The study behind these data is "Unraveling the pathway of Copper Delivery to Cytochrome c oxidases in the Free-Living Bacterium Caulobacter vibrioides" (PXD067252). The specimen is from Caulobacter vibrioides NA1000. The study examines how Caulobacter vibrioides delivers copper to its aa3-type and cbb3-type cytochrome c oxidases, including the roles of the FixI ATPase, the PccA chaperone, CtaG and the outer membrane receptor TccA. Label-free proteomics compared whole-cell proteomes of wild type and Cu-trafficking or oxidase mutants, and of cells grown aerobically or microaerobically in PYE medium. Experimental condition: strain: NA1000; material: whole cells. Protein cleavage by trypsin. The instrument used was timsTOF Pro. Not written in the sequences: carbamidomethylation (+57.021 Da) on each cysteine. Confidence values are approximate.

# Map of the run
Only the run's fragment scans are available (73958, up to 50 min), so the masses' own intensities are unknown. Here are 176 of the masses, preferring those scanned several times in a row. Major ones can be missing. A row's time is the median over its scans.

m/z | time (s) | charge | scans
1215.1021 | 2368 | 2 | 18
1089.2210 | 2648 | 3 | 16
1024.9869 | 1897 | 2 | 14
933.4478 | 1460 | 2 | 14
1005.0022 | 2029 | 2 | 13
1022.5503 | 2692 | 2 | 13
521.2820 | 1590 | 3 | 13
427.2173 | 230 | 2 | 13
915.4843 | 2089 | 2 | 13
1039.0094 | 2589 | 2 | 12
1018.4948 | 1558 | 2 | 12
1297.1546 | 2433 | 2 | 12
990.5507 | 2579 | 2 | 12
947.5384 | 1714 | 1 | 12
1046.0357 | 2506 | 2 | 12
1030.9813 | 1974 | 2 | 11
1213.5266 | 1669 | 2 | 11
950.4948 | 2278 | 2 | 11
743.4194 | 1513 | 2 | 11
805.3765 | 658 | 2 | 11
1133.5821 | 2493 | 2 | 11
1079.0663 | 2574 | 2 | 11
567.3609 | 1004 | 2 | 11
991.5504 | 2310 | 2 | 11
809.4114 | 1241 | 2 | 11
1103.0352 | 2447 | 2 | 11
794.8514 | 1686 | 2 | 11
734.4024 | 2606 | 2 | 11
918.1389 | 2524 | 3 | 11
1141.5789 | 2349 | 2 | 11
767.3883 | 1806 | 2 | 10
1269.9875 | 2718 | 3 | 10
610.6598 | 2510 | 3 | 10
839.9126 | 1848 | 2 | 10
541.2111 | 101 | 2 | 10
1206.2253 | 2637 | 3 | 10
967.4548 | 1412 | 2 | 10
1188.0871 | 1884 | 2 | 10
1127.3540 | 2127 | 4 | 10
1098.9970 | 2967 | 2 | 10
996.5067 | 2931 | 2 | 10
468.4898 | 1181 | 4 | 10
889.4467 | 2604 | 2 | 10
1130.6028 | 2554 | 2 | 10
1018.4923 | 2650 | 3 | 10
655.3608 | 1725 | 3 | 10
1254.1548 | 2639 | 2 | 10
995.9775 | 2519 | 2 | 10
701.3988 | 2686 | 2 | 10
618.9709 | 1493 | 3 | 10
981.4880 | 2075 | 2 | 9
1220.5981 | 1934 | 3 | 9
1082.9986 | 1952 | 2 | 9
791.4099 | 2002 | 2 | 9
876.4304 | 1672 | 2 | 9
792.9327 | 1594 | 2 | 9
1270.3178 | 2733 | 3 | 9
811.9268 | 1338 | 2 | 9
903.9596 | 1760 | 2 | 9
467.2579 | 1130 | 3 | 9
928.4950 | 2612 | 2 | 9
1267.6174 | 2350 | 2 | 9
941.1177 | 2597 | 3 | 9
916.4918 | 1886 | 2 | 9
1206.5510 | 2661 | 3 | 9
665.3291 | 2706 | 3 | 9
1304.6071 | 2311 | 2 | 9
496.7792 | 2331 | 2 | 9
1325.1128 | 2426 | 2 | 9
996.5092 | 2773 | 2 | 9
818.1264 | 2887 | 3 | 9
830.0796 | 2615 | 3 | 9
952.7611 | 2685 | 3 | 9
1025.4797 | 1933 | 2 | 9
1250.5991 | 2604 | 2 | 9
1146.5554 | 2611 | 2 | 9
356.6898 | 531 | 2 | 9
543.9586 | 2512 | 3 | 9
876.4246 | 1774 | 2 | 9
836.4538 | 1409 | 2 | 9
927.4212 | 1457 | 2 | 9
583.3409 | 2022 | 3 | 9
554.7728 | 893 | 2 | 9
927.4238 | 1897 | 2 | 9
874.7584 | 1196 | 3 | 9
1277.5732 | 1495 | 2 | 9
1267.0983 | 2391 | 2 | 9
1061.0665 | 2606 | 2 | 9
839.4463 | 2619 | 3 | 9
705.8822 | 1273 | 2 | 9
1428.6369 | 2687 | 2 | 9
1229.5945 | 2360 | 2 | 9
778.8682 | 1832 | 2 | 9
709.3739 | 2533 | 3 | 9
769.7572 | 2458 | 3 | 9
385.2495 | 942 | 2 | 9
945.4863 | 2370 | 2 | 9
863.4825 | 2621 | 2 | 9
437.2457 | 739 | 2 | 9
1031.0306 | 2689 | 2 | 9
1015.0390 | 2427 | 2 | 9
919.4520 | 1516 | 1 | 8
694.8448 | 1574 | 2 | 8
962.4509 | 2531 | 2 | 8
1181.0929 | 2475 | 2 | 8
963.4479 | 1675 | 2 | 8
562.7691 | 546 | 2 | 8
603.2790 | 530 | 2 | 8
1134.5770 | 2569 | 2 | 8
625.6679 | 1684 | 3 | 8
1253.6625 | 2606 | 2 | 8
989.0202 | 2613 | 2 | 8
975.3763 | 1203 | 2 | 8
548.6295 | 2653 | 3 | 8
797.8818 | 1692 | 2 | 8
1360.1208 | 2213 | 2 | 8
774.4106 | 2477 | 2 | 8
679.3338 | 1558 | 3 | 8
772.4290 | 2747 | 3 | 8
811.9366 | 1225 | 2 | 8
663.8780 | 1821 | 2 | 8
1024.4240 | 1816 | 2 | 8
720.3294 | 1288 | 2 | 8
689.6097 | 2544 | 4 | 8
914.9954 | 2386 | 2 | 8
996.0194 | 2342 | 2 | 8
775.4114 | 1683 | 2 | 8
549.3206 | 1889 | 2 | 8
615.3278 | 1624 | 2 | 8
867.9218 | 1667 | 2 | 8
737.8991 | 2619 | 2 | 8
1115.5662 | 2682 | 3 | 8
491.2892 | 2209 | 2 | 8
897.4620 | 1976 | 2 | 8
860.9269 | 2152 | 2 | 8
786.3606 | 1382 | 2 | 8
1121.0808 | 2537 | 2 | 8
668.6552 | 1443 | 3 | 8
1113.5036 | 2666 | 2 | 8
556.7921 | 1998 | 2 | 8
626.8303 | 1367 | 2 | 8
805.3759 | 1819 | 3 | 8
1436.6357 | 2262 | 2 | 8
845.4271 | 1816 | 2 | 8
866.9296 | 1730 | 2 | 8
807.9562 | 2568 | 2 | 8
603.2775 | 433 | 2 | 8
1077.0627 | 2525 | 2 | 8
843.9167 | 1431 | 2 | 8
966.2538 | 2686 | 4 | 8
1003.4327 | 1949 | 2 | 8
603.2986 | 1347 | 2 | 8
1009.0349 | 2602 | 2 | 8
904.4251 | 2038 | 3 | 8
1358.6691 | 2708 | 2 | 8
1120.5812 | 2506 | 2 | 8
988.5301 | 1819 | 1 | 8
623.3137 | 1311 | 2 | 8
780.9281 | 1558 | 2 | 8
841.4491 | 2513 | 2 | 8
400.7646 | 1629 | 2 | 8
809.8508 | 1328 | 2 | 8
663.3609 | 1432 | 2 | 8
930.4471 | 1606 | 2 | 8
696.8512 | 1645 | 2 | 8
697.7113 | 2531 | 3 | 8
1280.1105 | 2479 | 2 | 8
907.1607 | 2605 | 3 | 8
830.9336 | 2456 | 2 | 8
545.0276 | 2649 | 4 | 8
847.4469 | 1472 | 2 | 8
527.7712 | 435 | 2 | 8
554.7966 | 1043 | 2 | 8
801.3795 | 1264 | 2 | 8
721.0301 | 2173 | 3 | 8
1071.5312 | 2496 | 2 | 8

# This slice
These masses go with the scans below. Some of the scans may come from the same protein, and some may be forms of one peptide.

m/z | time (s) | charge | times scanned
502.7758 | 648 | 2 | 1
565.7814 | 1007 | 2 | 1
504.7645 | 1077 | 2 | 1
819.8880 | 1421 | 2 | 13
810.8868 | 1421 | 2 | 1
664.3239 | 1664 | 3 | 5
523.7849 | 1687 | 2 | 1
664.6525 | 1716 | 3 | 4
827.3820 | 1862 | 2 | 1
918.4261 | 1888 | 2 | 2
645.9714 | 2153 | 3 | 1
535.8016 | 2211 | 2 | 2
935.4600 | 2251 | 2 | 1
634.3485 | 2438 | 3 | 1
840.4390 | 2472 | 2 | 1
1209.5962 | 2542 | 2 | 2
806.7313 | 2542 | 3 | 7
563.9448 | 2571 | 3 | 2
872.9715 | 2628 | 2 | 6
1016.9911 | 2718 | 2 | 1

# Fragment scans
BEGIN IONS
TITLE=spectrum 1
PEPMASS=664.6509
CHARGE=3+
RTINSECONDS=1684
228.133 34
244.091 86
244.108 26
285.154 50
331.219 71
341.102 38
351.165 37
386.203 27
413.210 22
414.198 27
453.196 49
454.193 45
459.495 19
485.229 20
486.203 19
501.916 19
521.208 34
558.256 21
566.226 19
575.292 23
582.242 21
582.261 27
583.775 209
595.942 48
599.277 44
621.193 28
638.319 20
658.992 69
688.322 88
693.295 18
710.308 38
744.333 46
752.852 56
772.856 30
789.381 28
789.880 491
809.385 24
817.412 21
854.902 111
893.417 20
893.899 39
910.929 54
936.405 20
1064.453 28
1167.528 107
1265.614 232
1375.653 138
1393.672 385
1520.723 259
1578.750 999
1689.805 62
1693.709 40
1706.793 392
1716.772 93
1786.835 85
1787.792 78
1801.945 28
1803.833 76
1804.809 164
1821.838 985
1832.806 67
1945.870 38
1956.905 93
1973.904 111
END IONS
Peptide call: GLNEGQQVGYELEQ(+0.98)DRR - probable
What each peak is: {"1578.750": "y13", "1821.838": "y15", "789.880": "y13^2+", "1393.672": "y11", "1265.614": "y10", "583.775": "y9^2+", "1804.809": "y15-NH3", "1375.653": "y11-H2O", "244.091": "internal NE", "1803.833": "y15-H2O", "331.219": "y2", "752.852": "y12-NH3^2+", "285.154": "b3", "454.193": "b5-NH3", "599.277": "b6", "710.308": "b7-NH3", "228.133": "internal LN", "386.203": "a4", "414.198": "b4", "809.385": "b8-NH3", "575.292": "y4", "558.256": "y4-NH3", "817.412": "y6"}

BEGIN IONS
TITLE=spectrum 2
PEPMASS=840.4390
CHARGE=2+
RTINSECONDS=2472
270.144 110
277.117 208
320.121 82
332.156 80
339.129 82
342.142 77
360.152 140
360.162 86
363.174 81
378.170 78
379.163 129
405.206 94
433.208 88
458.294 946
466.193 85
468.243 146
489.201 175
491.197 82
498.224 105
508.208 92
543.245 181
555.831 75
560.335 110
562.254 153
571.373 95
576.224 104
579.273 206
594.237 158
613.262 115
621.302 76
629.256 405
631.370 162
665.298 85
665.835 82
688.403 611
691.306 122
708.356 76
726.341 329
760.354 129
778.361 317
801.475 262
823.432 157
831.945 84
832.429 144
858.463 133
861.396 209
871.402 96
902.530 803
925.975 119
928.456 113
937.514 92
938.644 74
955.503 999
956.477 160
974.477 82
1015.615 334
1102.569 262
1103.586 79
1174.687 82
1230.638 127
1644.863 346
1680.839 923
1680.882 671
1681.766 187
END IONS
Peptide call: ETFESALTLGATALQK - probable
What each peak is: {"902.530": "y9", "688.403": "y7", "1015.615": "y10", "778.361": "b7", "801.475": "y8", "861.396": "b8-H2O", "489.201": "b4-H2O", "631.370": "y6", "594.237": "b5", "360.152": "b3-H2O", "760.354": "b7-H2O", "560.335": "y5", "576.224": "b5-H2O", "831.945": "precursor-NH3^2+", "974.477": "b9-H2O", "378.170": "b3"}

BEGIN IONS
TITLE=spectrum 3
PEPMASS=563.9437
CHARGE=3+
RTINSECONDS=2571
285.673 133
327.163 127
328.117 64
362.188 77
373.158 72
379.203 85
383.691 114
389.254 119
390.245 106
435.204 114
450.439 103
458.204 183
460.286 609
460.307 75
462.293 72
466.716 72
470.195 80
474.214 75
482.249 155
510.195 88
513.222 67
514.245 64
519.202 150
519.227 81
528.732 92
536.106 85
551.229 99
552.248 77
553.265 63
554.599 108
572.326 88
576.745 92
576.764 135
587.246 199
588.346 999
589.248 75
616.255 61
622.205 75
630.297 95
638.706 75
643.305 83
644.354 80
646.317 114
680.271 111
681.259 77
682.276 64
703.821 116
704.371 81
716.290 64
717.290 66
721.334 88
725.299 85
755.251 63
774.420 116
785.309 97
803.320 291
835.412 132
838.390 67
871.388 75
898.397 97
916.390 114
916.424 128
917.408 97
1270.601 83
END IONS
Peptide call: TPQMEESLWQAITR - confident
What each peak is: {"588.346": "y5", "460.286": "y4", "803.320": "b7", "587.246": "b5", "458.204": "b4", "285.673": "y5-H2O^2+", "327.163": "b3", "389.254": "y3", "774.420": "y6", "785.309": "b7-H2O", "898.397": "b8-H2O", "379.203": "y6-NH3^2+", "716.290": "b6"}

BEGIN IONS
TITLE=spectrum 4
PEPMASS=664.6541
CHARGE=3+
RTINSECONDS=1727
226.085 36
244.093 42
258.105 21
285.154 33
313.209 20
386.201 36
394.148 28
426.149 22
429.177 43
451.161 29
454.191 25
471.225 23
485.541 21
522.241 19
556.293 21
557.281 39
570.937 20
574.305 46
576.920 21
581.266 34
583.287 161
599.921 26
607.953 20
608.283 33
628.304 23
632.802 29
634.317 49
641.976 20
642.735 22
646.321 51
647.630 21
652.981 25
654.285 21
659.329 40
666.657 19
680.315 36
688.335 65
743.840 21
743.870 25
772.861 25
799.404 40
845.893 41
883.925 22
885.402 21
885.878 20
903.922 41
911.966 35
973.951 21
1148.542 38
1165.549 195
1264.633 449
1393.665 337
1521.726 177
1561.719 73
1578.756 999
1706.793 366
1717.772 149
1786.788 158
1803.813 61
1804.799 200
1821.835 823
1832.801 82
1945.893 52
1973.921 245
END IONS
The same precursor as scan 1. A modification may sit on another residue here, which would move the fragments between the two sites. Recurring here: scan 1's b3, y11, y13 and y15.
Peptide call: GLNEGQQ(+0.98)VGYELEQDRR - probable
What each peak is: {"1578.756": "y13", "1821.835": "y15", "1264.633": "y10", "1393.665": "y11", "1804.799": "y15-NH3", "1165.549": "y9", "1521.726": "y12", "583.287": "y9^2+", "1561.719": "y13-NH3", "688.335": "y11-H2O^2+", "1803.813": "y15-H2O", "574.305": "y4", "244.093": "internal NE", "845.893": "y14-NH3^2+", "799.404": "y6-NH3", "557.281": "y4-NH3", "1148.542": "y9-NH3", "581.266": "b6-H2O", "285.154": "b3", "608.283": "y15^3+ isotope", "454.191": "b5-NH3", "471.225": "b5", "556.293": "y4-H2O", "607.953": "y15^3+", "313.209": "y2-H2O"}

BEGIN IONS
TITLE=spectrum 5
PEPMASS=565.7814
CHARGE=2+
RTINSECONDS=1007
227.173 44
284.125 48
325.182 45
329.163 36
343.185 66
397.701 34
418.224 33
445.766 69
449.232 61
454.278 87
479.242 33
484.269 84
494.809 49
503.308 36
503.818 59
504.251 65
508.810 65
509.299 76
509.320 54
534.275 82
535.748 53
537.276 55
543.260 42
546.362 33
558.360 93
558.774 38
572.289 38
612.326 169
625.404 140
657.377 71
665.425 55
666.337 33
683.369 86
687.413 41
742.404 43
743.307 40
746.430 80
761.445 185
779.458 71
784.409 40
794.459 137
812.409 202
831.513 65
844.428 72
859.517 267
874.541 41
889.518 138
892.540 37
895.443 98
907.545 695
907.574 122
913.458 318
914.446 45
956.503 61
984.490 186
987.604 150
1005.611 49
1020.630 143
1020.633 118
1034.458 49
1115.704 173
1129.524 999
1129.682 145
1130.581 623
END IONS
Peptide call: MRPVQAETAQ - confident
What each peak is: {"913.458": "b8", "812.409": "b7", "984.490": "b9", "612.326": "b5", "895.443": "b8-H2O", "683.369": "b6", "484.269": "b4", "956.503": "a9", "784.409": "a7", "397.701": "b7-H2O^2+", "666.337": "b6-NH3"}

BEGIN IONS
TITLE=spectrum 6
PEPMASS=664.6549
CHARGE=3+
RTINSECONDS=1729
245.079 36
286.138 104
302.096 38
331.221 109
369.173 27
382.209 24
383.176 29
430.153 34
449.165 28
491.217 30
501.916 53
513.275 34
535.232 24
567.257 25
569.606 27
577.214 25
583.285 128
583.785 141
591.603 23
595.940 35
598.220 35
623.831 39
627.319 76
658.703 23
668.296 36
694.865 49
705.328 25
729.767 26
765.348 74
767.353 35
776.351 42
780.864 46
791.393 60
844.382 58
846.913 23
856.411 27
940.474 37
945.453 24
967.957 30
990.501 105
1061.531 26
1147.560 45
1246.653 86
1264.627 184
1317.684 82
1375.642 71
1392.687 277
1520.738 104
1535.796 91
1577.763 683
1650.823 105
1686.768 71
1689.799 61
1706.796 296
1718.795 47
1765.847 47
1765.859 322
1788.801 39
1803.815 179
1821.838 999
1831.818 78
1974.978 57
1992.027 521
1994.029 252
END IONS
The same precursor as scan 4 and at about the same time. A modification may sit on another residue here, which would move the fragments between the two sites. Shared peaks include scan 4's y9^2+, y10 and y15.
Peptide call: GLN(+0.98)EGQQVGYELEQDRR - probable / GLNEGQQVGYELEQDRR picked at isotope +1 - unlikely
A deamidated peptide is hard to tell from a heavier isotope of the unmodified one.
What each peak is, taking the likeliest candidate: {"1821.838": "y15", "1577.763": "y13", "1706.796": "y14", "1392.687": "y11", "1264.627": "y10", "1803.815": "y15-H2O", "583.785": "y9^2+ isotope", "583.285": "y9^2+", "331.221": "y2", "286.138": "b3", "1520.738": "y12", "1375.642": "y11-NH3", "1689.799": "y14-NH3", "780.864": "y13-NH3^2+", "1147.560": "y9-H2O", "302.096": "internal N(+0.98)EG", "245.079": "internal N(+0.98)E", "430.153": "internal N(+0.98)EGQ", "967.957": "y16^2+", "569.606": "y14^3+"}

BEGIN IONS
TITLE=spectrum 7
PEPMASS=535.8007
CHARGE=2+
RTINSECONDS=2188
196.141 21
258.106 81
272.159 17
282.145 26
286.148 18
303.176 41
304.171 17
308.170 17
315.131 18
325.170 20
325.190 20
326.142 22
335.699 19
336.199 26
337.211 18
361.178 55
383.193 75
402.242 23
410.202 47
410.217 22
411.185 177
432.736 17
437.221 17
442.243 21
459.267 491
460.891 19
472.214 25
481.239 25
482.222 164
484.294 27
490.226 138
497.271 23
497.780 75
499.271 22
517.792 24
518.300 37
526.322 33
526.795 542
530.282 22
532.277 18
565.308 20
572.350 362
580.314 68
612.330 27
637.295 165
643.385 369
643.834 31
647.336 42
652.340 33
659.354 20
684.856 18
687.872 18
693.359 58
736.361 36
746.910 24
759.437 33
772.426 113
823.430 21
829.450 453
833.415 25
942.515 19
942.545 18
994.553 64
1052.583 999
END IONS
Peptide call: QLGEALGVGAR - confident
What each peak is: {"526.795": "precursor-H2O^2+", "459.267": "y5", "829.450": "y9", "643.385": "y7", "572.350": "y6", "411.185": "b4-NH3", "482.222": "b5-NH3", "772.426": "y8", "258.106": "internal GEA", "410.202": "b4-H2O", "303.176": "y3", "612.330": "b6", "282.145": "b3-NH3", "481.239": "b5-H2O", "402.242": "y4", "442.243": "y5-NH3", "286.148": "y3-NH3", "942.545": "y10"}

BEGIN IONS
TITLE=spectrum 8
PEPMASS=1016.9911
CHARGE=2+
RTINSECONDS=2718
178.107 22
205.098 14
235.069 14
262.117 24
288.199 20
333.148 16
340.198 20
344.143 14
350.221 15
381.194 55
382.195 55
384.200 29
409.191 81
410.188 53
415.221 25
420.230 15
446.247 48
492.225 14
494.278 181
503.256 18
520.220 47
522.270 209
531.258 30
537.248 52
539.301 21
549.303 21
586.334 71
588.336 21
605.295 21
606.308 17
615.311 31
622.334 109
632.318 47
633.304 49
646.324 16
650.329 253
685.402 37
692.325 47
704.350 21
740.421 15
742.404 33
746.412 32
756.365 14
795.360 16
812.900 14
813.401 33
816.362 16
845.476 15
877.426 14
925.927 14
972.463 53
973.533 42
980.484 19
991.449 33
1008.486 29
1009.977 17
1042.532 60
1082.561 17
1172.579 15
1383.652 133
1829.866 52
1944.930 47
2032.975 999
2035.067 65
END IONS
Peptide call: GFGFIQPEDGGQDVFVHIA - confident
What each peak is: {"2032.975": "precursor", "650.329": "b6", "522.270": "b5", "494.278": "a5", "1383.652": "y13", "622.334": "a6", "409.191": "b4", "586.334": "y5", "1042.532": "y10", "381.194": "a4", "972.463": "b18^2+", "633.304": "b6-NH3", "632.318": "b6-H2O", "692.325": "y13^2+", "685.402": "y6", "991.449": "b9", "384.200": "internal FVH", "1008.486": "precursor-NH3^2+", "262.117": "b3", "340.198": "y3", "350.221": "internal VHI", "756.365": "y14^2+", "812.900": "y15^2+", "205.098": "b2", "877.426": "y16-H2O^2+"}

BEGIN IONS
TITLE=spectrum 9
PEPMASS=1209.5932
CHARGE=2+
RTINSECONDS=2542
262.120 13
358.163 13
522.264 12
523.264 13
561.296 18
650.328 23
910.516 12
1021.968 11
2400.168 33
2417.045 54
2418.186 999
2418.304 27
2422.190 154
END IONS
Peptide call: GFGFIQPDNGGGDVFVHISAVER - possible
What each peak is: {"2418.186": "precursor", "650.328": "b6", "561.296": "y5", "262.120": "b3", "522.264": "b5", "910.516": "y8"}

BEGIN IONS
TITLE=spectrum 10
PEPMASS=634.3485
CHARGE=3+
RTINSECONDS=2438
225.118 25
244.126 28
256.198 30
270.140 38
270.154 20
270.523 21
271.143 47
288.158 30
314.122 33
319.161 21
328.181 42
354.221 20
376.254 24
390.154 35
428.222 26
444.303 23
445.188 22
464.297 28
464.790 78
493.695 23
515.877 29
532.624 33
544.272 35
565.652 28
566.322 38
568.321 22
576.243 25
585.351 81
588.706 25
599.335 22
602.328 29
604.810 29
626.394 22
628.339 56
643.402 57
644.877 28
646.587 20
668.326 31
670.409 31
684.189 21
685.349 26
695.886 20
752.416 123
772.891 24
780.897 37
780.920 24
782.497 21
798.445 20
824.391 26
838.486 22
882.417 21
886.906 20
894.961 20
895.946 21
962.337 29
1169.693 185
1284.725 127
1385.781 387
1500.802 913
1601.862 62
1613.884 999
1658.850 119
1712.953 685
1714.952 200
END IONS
Peptide call: STVLDTDIEQIELLRR - confident
What each peak is: {"1613.884": "y13", "1500.802": "y12", "1712.953": "y14", "1385.781": "y11", "1169.693": "y9", "1284.725": "y10", "585.351": "y9^2+", "628.339": "precursor-H2O^3+", "270.140": "b3-H2O", "288.158": "b3", "464.297": "y7^2+", "444.303": "y3", "782.497": "y6-NH3", "798.445": "y13-H2O^2+"}

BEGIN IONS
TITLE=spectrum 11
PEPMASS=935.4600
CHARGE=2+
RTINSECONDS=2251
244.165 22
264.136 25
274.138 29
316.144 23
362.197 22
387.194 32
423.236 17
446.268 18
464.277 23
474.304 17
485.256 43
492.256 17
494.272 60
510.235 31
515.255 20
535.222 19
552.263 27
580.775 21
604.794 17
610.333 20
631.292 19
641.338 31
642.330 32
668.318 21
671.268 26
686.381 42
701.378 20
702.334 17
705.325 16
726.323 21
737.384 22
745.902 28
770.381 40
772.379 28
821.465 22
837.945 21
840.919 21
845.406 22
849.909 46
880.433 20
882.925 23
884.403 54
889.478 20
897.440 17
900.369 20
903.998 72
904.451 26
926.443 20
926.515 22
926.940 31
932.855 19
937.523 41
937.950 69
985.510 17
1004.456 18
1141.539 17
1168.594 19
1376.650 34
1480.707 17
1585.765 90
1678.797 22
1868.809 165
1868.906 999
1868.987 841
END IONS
Peptide call: TAIHAFEDAPMPDLVSR - probable
What each peak is: {"494.272": "b5", "686.381": "y6", "770.381": "b7", "1376.650": "y12", "641.338": "b6", "926.940": "precursor-NH3^2+", "897.440": "y8-NH3", "985.510": "y9", "423.236": "b4", "474.304": "y4"}

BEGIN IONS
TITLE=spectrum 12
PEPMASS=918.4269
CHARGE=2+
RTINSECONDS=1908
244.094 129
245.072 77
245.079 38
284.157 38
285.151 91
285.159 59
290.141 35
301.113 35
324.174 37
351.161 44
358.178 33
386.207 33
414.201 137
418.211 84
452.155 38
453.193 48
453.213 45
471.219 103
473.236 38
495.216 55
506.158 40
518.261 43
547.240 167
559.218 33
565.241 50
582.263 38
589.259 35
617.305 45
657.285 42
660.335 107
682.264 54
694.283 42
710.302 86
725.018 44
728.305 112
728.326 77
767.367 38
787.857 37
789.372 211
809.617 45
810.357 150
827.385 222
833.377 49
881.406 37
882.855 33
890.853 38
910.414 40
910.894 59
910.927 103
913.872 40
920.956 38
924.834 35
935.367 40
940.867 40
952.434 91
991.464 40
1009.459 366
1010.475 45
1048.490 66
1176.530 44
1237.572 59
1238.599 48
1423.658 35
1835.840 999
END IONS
Compared with scan 1, this peptide measures about 156.09 Da lighter. The peaks in common include scan 1's b3 and b4. Shifted by that mass: scan 1's y11 to 1237.572 (y10 here).
Peptide call: GLNEGQQ(+0.98)VGYELEQDR - probable
What each peak is: {"1835.840": "precursor", "1009.459": "y8", "827.385": "b8", "789.372": "y6", "547.240": "y4", "810.357": "b8-NH3", "414.201": "b4", "244.094": "internal NE", "660.335": "y5", "471.219": "b5", "952.434": "y7", "710.302": "b7-H2O", "418.211": "y3", "728.326": "b7", "1237.572": "y10", "285.159": "b3", "833.377": "y14^2+", "453.213": "b5-H2O", "1176.530": "b11", "991.464": "y8-H2O", "582.263": "b6-NH3", "881.406": "y15-NH3^2+", "290.141": "y2", "301.113": "internal NEG", "386.207": "a4"}

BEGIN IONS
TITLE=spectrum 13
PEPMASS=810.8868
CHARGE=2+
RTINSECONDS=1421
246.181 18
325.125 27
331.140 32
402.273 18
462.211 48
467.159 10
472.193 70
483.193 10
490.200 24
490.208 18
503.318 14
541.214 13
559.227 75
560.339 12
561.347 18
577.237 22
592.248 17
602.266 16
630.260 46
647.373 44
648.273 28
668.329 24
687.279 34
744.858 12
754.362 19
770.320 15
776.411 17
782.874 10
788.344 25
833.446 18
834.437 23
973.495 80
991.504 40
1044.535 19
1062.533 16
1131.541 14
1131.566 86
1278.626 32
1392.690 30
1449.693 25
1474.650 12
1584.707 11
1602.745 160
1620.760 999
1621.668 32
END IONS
Peptide call: GGGGGGFS(-18.01)AGTGESGTGVVK - likely / GGGGGGFSAGT(-18.01)GESGTGVVK - unlikely
These differ only in where the modification sits.
What each peak is, taking the likeliest candidate: {"1620.760": "precursor", "1131.566": "y13", "973.495": "y11-H2O", "559.227": "b8", "472.193": "b7-H2O", "462.211": "a7", "630.260": "b9", "647.373": "y7", "991.504": "y11", "687.279": "b10", "331.140": "internal GGFS(-18.01)", "1278.626": "y14", "1392.690": "y16", "325.125": "b6-H2O", "1449.693": "y17", "788.344": "b11", "668.329": "y15^2+", "1044.535": "y12-H2O", "490.208": "b7", "833.446": "y9", "246.181": "y2", "402.273": "y4", "776.411": "y8", "1062.533": "y12", "602.266": "a9", "770.320": "b11-H2O", "503.318": "y5", "541.214": "b8-H2O", "744.858": "y18-H2O^2+", "1474.650": "b19", "560.339": "y6"}

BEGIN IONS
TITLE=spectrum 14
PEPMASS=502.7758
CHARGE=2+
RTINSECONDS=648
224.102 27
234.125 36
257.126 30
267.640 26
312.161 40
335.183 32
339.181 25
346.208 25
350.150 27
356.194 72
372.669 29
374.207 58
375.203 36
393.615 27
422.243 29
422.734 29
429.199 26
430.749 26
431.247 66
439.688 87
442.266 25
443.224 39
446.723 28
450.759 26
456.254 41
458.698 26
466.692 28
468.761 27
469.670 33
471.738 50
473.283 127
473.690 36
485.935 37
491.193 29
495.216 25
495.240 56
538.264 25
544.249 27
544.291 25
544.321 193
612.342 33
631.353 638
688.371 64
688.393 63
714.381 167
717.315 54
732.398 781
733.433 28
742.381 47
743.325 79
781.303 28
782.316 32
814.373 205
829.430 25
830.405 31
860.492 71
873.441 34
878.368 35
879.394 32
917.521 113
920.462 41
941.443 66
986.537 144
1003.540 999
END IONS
Peptide call: SGKTSAGQLR - confident
What each peak is: {"732.398": "y7", "631.353": "y6", "544.321": "y5", "714.381": "y7-H2O", "473.283": "y4", "917.521": "y9", "356.194": "b4-H2O", "860.492": "y8", "374.207": "b4", "456.254": "y4-NH3", "443.224": "b5-H2O", "257.126": "internal AGQ", "422.243": "y8-NH3^2+", "430.749": "y8^2+", "346.208": "a4"}

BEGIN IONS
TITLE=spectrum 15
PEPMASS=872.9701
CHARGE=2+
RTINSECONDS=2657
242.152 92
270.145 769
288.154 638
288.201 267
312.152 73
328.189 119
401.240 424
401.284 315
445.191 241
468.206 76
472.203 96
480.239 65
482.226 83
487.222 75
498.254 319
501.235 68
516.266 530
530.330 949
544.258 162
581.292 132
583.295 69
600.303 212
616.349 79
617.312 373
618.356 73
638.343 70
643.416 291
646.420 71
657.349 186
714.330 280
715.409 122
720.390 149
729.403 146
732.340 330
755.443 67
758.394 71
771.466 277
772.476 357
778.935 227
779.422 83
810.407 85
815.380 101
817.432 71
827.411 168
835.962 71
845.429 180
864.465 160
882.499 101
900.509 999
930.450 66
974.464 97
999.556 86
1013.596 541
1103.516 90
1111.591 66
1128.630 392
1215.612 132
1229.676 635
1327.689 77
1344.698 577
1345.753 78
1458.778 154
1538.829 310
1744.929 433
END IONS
Relative to scan 10, the neutral mass is about 156.10 Da lighter. The peaks in common include that scan's b3. Shifted by that mass: scan 10's y3 to 288.201 (y2 here), y9 to 1013.596 (y8 here), y10 to 1128.630 (y9 here), y11 to 1229.676 (y10 here), y12 to 1344.698 (y11 here).
Peptide call: STVLDTDIEQIELLR - confident
What each peak is: {"900.509": "y7", "530.330": "y4", "270.145": "b3-H2O", "288.154": "b3", "1229.676": "y10", "1344.698": "y11", "1013.596": "y8", "516.266": "b5", "1744.929": "precursor", "401.240": "b4", "1128.630": "y9", "617.312": "b6", "732.340": "b7", "498.254": "b5-H2O", "401.284": "y3", "1538.829": "y13-H2O", "643.416": "y5", "714.330": "b7-H2O", "771.466": "y6", "288.201": "y2", "445.191": "internal LDTD", "778.935": "y13^2+", "845.429": "b8", "827.411": "b8-H2O", "864.465": "precursor-NH3^2+", "720.390": "y12-H2O^2+", "729.403": "y12^2+", "1215.612": "b11", "328.189": "internal VLD", "882.499": "y7-H2O", "974.464": "b9", "242.152": "internal QI", "1327.689": "y11-NH3", "817.432": "a8", "1111.591": "y9-NH3"}

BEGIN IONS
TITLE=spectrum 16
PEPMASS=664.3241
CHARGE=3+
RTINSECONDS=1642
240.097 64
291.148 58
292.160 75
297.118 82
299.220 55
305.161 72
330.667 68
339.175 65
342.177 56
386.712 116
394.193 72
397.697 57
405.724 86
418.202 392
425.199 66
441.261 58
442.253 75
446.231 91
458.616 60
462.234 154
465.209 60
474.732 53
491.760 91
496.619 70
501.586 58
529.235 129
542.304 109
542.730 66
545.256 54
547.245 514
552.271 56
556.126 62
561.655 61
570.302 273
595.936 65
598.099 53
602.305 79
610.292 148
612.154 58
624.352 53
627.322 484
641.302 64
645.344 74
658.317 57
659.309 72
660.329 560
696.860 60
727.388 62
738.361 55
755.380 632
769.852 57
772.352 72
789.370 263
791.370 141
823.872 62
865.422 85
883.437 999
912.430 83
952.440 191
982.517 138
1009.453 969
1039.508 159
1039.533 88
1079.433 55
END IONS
Compared with scan 12, the neutral mass is about 155.11 Da heavier. Recurring here: scan 12's y3, y4, y5, y6, y7 and y8. Shifted by that mass: scan 12's b7 to 883.437 (b8 here), b8 to 982.517 (b9 here).
Peptide call: RGLNEGQQVGYELEQDR - confident
What each peak is: {"883.437": "b8", "1009.453": "y8", "755.380": "b7", "660.329": "y5", "547.245": "y4", "627.322": "b6", "418.202": "y3", "570.302": "b5", "789.370": "y6", "952.440": "y7", "610.292": "b6-NH3", "982.517": "b9", "529.235": "y4-H2O", "542.304": "a5", "491.760": "b9^2+", "1039.533": "b10", "865.422": "b8-H2O", "305.161": "b6-H2O^2+", "772.352": "y6-NH3", "330.667": "y5^2+", "727.388": "a7", "823.872": "y14-H2O^2+", "441.261": "b4", "658.317": "precursor-H2O^3+", "299.220": "a3", "738.361": "b7-NH3"}

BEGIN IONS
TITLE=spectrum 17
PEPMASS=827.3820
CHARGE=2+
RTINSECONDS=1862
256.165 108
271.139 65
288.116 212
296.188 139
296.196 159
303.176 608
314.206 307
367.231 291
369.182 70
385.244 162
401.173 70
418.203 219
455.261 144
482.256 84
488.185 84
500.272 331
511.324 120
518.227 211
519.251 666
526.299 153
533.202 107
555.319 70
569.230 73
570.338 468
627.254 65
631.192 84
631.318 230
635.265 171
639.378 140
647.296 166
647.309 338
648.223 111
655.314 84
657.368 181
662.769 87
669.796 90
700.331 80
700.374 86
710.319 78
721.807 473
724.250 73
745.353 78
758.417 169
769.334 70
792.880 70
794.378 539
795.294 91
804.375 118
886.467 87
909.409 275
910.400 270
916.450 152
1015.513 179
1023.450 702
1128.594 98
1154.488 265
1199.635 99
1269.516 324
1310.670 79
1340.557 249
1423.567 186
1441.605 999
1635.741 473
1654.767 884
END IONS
Peptide call: VITADMNDFQTDQR - confident
What each peak is: {"1441.605": "y12", "1023.450": "y8", "519.251": "y4", "303.176": "y2", "794.378": "y6", "647.309": "y5", "500.272": "b5", "1269.516": "y10", "314.206": "b3", "367.231": "b4-H2O", "909.409": "y7", "1154.488": "y9", "1340.557": "y11", "631.318": "b6", "418.203": "y3", "1423.567": "y12-H2O", "635.265": "y10^2+", "385.244": "b4", "296.196": "b3-H2O", "482.256": "b5-H2O", "745.353": "b7", "569.230": "y9-NH3^2+", "401.173": "y3-NH3", "769.334": "y13-NH3^2+"}
Probably mixed in: ALAAQALEQTSPQAVR, 2+, precursor 827.45. Ions: b3 256.165, b5 455.261, b6 526.299, y5 570.338, b7 639.378, y6 657.368, y7 758.417, y9 1015.513, y10 1128.594, y11 1199.635

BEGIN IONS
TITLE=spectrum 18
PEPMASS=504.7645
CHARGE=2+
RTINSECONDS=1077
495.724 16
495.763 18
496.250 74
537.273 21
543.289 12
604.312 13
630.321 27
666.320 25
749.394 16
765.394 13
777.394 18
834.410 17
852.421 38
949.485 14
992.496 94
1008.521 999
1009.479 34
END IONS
Peptide call: RSVEASFGR - confident
What each peak is: {"1008.521": "precursor", "496.250": "precursor-NH3^2+", "852.421": "y8", "630.321": "b6", "666.320": "y6", "537.273": "y5", "777.394": "b7", "495.763": "precursor-H2O^2+", "834.410": "b8", "749.394": "a7", "765.394": "y7", "543.289": "b5"}

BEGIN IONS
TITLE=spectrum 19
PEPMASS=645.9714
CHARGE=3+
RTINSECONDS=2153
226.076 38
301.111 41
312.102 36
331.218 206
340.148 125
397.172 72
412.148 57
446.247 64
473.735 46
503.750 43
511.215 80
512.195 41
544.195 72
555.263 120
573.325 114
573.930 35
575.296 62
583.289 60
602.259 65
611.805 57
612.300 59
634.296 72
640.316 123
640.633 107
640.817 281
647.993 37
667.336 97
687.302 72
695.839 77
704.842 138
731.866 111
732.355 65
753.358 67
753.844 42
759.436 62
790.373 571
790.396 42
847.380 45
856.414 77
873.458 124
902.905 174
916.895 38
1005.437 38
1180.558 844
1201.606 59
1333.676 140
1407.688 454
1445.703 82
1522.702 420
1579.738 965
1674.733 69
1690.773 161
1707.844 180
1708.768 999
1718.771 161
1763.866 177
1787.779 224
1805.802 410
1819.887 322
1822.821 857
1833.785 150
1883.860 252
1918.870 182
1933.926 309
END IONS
Peptide call: LNEGDQVAYELEEDRR - confident
What each peak is: {"1708.768": "y14", "1579.738": "y13", "1822.821": "y15", "1180.558": "y9", "790.373": "y13^2+", "1407.688": "y11", "1522.702": "y12", "1805.802": "y15-NH3", "331.218": "y2", "902.905": "y15-H2O^2+", "1690.773": "y14-H2O", "340.148": "b3-NH3", "640.316": "y10^2+", "555.263": "y8^2+", "511.215": "b5-H2O", "695.839": "y11-NH3^2+", "687.302": "y5-NH3", "397.172": "b4-NH3", "753.358": "y12-NH3^2+", "446.247": "y3", "575.296": "y4", "473.735": "y7^2+", "512.195": "b5-NH3"}

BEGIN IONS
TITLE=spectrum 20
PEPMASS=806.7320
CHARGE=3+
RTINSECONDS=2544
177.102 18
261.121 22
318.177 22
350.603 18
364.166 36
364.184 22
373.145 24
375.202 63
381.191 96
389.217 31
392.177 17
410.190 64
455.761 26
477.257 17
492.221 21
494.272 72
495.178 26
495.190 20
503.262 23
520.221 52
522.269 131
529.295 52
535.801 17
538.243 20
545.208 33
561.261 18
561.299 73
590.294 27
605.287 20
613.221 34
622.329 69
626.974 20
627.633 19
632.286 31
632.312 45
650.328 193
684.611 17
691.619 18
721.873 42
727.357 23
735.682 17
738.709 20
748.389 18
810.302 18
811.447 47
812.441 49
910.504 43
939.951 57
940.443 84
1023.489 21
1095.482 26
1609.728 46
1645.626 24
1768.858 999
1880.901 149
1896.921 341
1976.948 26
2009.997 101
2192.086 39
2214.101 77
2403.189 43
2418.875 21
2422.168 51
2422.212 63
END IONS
Peptide call: GFGFIQPDNGGGDVFVHISAVER - probable
What each peak is: {"1768.858": "y17", "1896.921": "y18", "650.328": "b6", "522.269": "b5", "2009.997": "y19", "940.443": "y18-NH3^2+", "2214.101": "y21", "561.299": "y5", "939.951": "y18-H2O^2+", "529.295": "y9^2+", "811.447": "y7", "632.312": "b6-H2O", "910.504": "y8", "721.873": "y14^2+", "389.217": "internal FIQ", "455.761": "y8^2+", "177.102": "a2"}

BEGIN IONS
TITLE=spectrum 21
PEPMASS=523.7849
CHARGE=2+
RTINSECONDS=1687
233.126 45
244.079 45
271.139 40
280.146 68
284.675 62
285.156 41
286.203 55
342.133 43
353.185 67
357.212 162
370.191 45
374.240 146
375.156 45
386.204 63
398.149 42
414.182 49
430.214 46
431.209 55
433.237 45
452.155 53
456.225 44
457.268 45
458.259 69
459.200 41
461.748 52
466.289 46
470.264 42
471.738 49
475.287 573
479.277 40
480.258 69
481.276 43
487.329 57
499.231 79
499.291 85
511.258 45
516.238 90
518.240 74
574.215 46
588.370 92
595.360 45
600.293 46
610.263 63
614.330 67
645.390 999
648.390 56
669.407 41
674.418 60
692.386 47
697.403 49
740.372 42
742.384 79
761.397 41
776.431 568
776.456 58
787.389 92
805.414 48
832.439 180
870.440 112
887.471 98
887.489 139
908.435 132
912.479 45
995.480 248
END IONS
Peptide call: AAQMGLTNLK - confident
What each peak is: {"645.390": "y6", "475.287": "y4", "776.431": "y7", "357.212": "y3-NH3", "374.240": "y3", "887.471": "y8-NH3", "588.370": "y5", "458.259": "y4-NH3", "386.204": "internal GLTN", "431.209": "a5", "430.214": "internal QMGL", "459.200": "b5", "271.139": "b3"}

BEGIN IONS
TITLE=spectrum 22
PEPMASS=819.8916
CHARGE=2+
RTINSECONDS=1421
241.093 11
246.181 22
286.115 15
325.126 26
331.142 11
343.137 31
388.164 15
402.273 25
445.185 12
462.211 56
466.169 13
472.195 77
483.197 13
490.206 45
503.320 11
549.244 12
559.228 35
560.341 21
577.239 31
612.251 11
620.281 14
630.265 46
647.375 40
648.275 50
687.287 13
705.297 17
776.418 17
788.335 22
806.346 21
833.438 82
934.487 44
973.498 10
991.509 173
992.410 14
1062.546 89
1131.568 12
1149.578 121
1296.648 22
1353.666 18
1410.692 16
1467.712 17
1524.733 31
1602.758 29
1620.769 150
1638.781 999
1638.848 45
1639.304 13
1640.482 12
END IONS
Peptide call: GGGGGGFSAGTGESGTGVVK - confident
What each peak is: {"1638.781": "precursor", "991.509": "y11", "1149.578": "y13", "1062.546": "y12", "833.438": "y9", "472.195": "b7-H2O", "462.211": "a7", "648.275": "b9", "630.265": "b9-H2O", "490.206": "b7", "934.487": "y10", "647.375": "y7", "559.228": "b8-H2O", "343.137": "b6", "577.239": "b8", "1524.733": "y18", "325.126": "b6-H2O", "402.273": "y4", "1296.648": "y14", "246.181": "y2", "788.335": "b11-H2O", "806.346": "b11", "560.341": "y6", "1353.666": "y15", "776.418": "y8", "1467.712": "y17", "705.297": "b10", "1410.692": "y16", "286.115": "b5", "620.281": "a9", "992.410": "b13", "687.287": "b10-H2O", "1131.568": "y13-H2O", "549.244": "a8", "503.320": "y5", "973.498": "y11-H2O"}

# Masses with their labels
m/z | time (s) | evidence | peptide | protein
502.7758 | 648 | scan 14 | SGKTSAGQLR | cspC
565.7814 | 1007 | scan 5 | MRPVQAETAQ | Cyclopropane fatty acid synthase-like protein (A0A0H3CCT6)
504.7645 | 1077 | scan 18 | RSVEASFGR | Conserved hypothetical membrane protein (A0A0H3C669)
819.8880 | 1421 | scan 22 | GGGGGGFSAGTGESGTGVVK | cspC
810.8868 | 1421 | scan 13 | GGGGGGFS(-18.01)AGTGESGTGVVK (site uncertain) | cspC
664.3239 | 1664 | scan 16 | RGLNEGQQVGYELEQDR | cspC
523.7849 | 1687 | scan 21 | AAQMGLTNLK | Cyclopropane fatty acid synthase-like protein (A0A0H3CCT6)
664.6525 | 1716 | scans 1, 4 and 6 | GLNEGQQVGYELEQ(+0.98)DRR | cspC
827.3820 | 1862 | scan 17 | VITADMNDFQTDQR | Cyclopropane fatty acid synthase-like protein (A0A0H3CCT6)
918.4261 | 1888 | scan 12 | GLNEGQQ(+0.98)VGYELEQDR | cspC
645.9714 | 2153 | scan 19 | LNEGDQVAYELEEDRR | cspC
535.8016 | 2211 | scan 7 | QLGEALGVGAR | Conserved hypothetical membrane protein (A0A0H3C669)
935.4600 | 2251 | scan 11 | TAIHAFEDAPMPDLVSR | Cyclopropane fatty acid synthase-like protein (A0A0H3CCT6)
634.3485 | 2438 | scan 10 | STVLDTDIEQIELLRR | kefB
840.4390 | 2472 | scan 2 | ETFESALTLGATALQK | kefB
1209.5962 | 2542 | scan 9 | GFGFIQPDNGGGDVFVHISAVER (uncertain) | cspC, if the peptide is right
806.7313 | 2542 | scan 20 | GFGFIQPDNGGGDVFVHISAVER | cspC
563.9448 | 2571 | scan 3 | TPQMEESLWQAITR | Methylenetetrahydrofolate reductase (A0A0H3C9A8)
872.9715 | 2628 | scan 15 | STVLDTDIEQIELLR | kefB
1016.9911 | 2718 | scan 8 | GFGFIQPEDGGQDVFVHIA | cspC

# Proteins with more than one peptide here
- Scans 1, 4, 6, 8, 12, 13, 14, 16, 19, 20 and 22: 8 peptides of Cold shock protein (cspC, D9HP82). These scans cover residues 14-32, 42-67, 95-114, 121-143 and 147-164 of its 176 residues. Scan 9 may belong here too.
- Scans 2, 10 and 15: 3 peptides of Glutathione-regulated potassium-efflux system protein kefB (kefB, A0A0H3C409). These scans cover residues 440-455 and 532-547 of its 633 residues.
- Scans 5, 11, 17 and 21: 4 peptides of Cyclopropane fatty acid synthase-like protein (CCNA_02684, A0A0H3CCT6). These scans cover residues 6-22, 160-183 and 338-347 of its 347 residues.
- Scans 7 and 18: 2 peptides of Conserved hypothetical membrane protein (CCNA_00605, A0A0H3C669). These scans cover residues 95-105 and 151-159 of its 262 residues.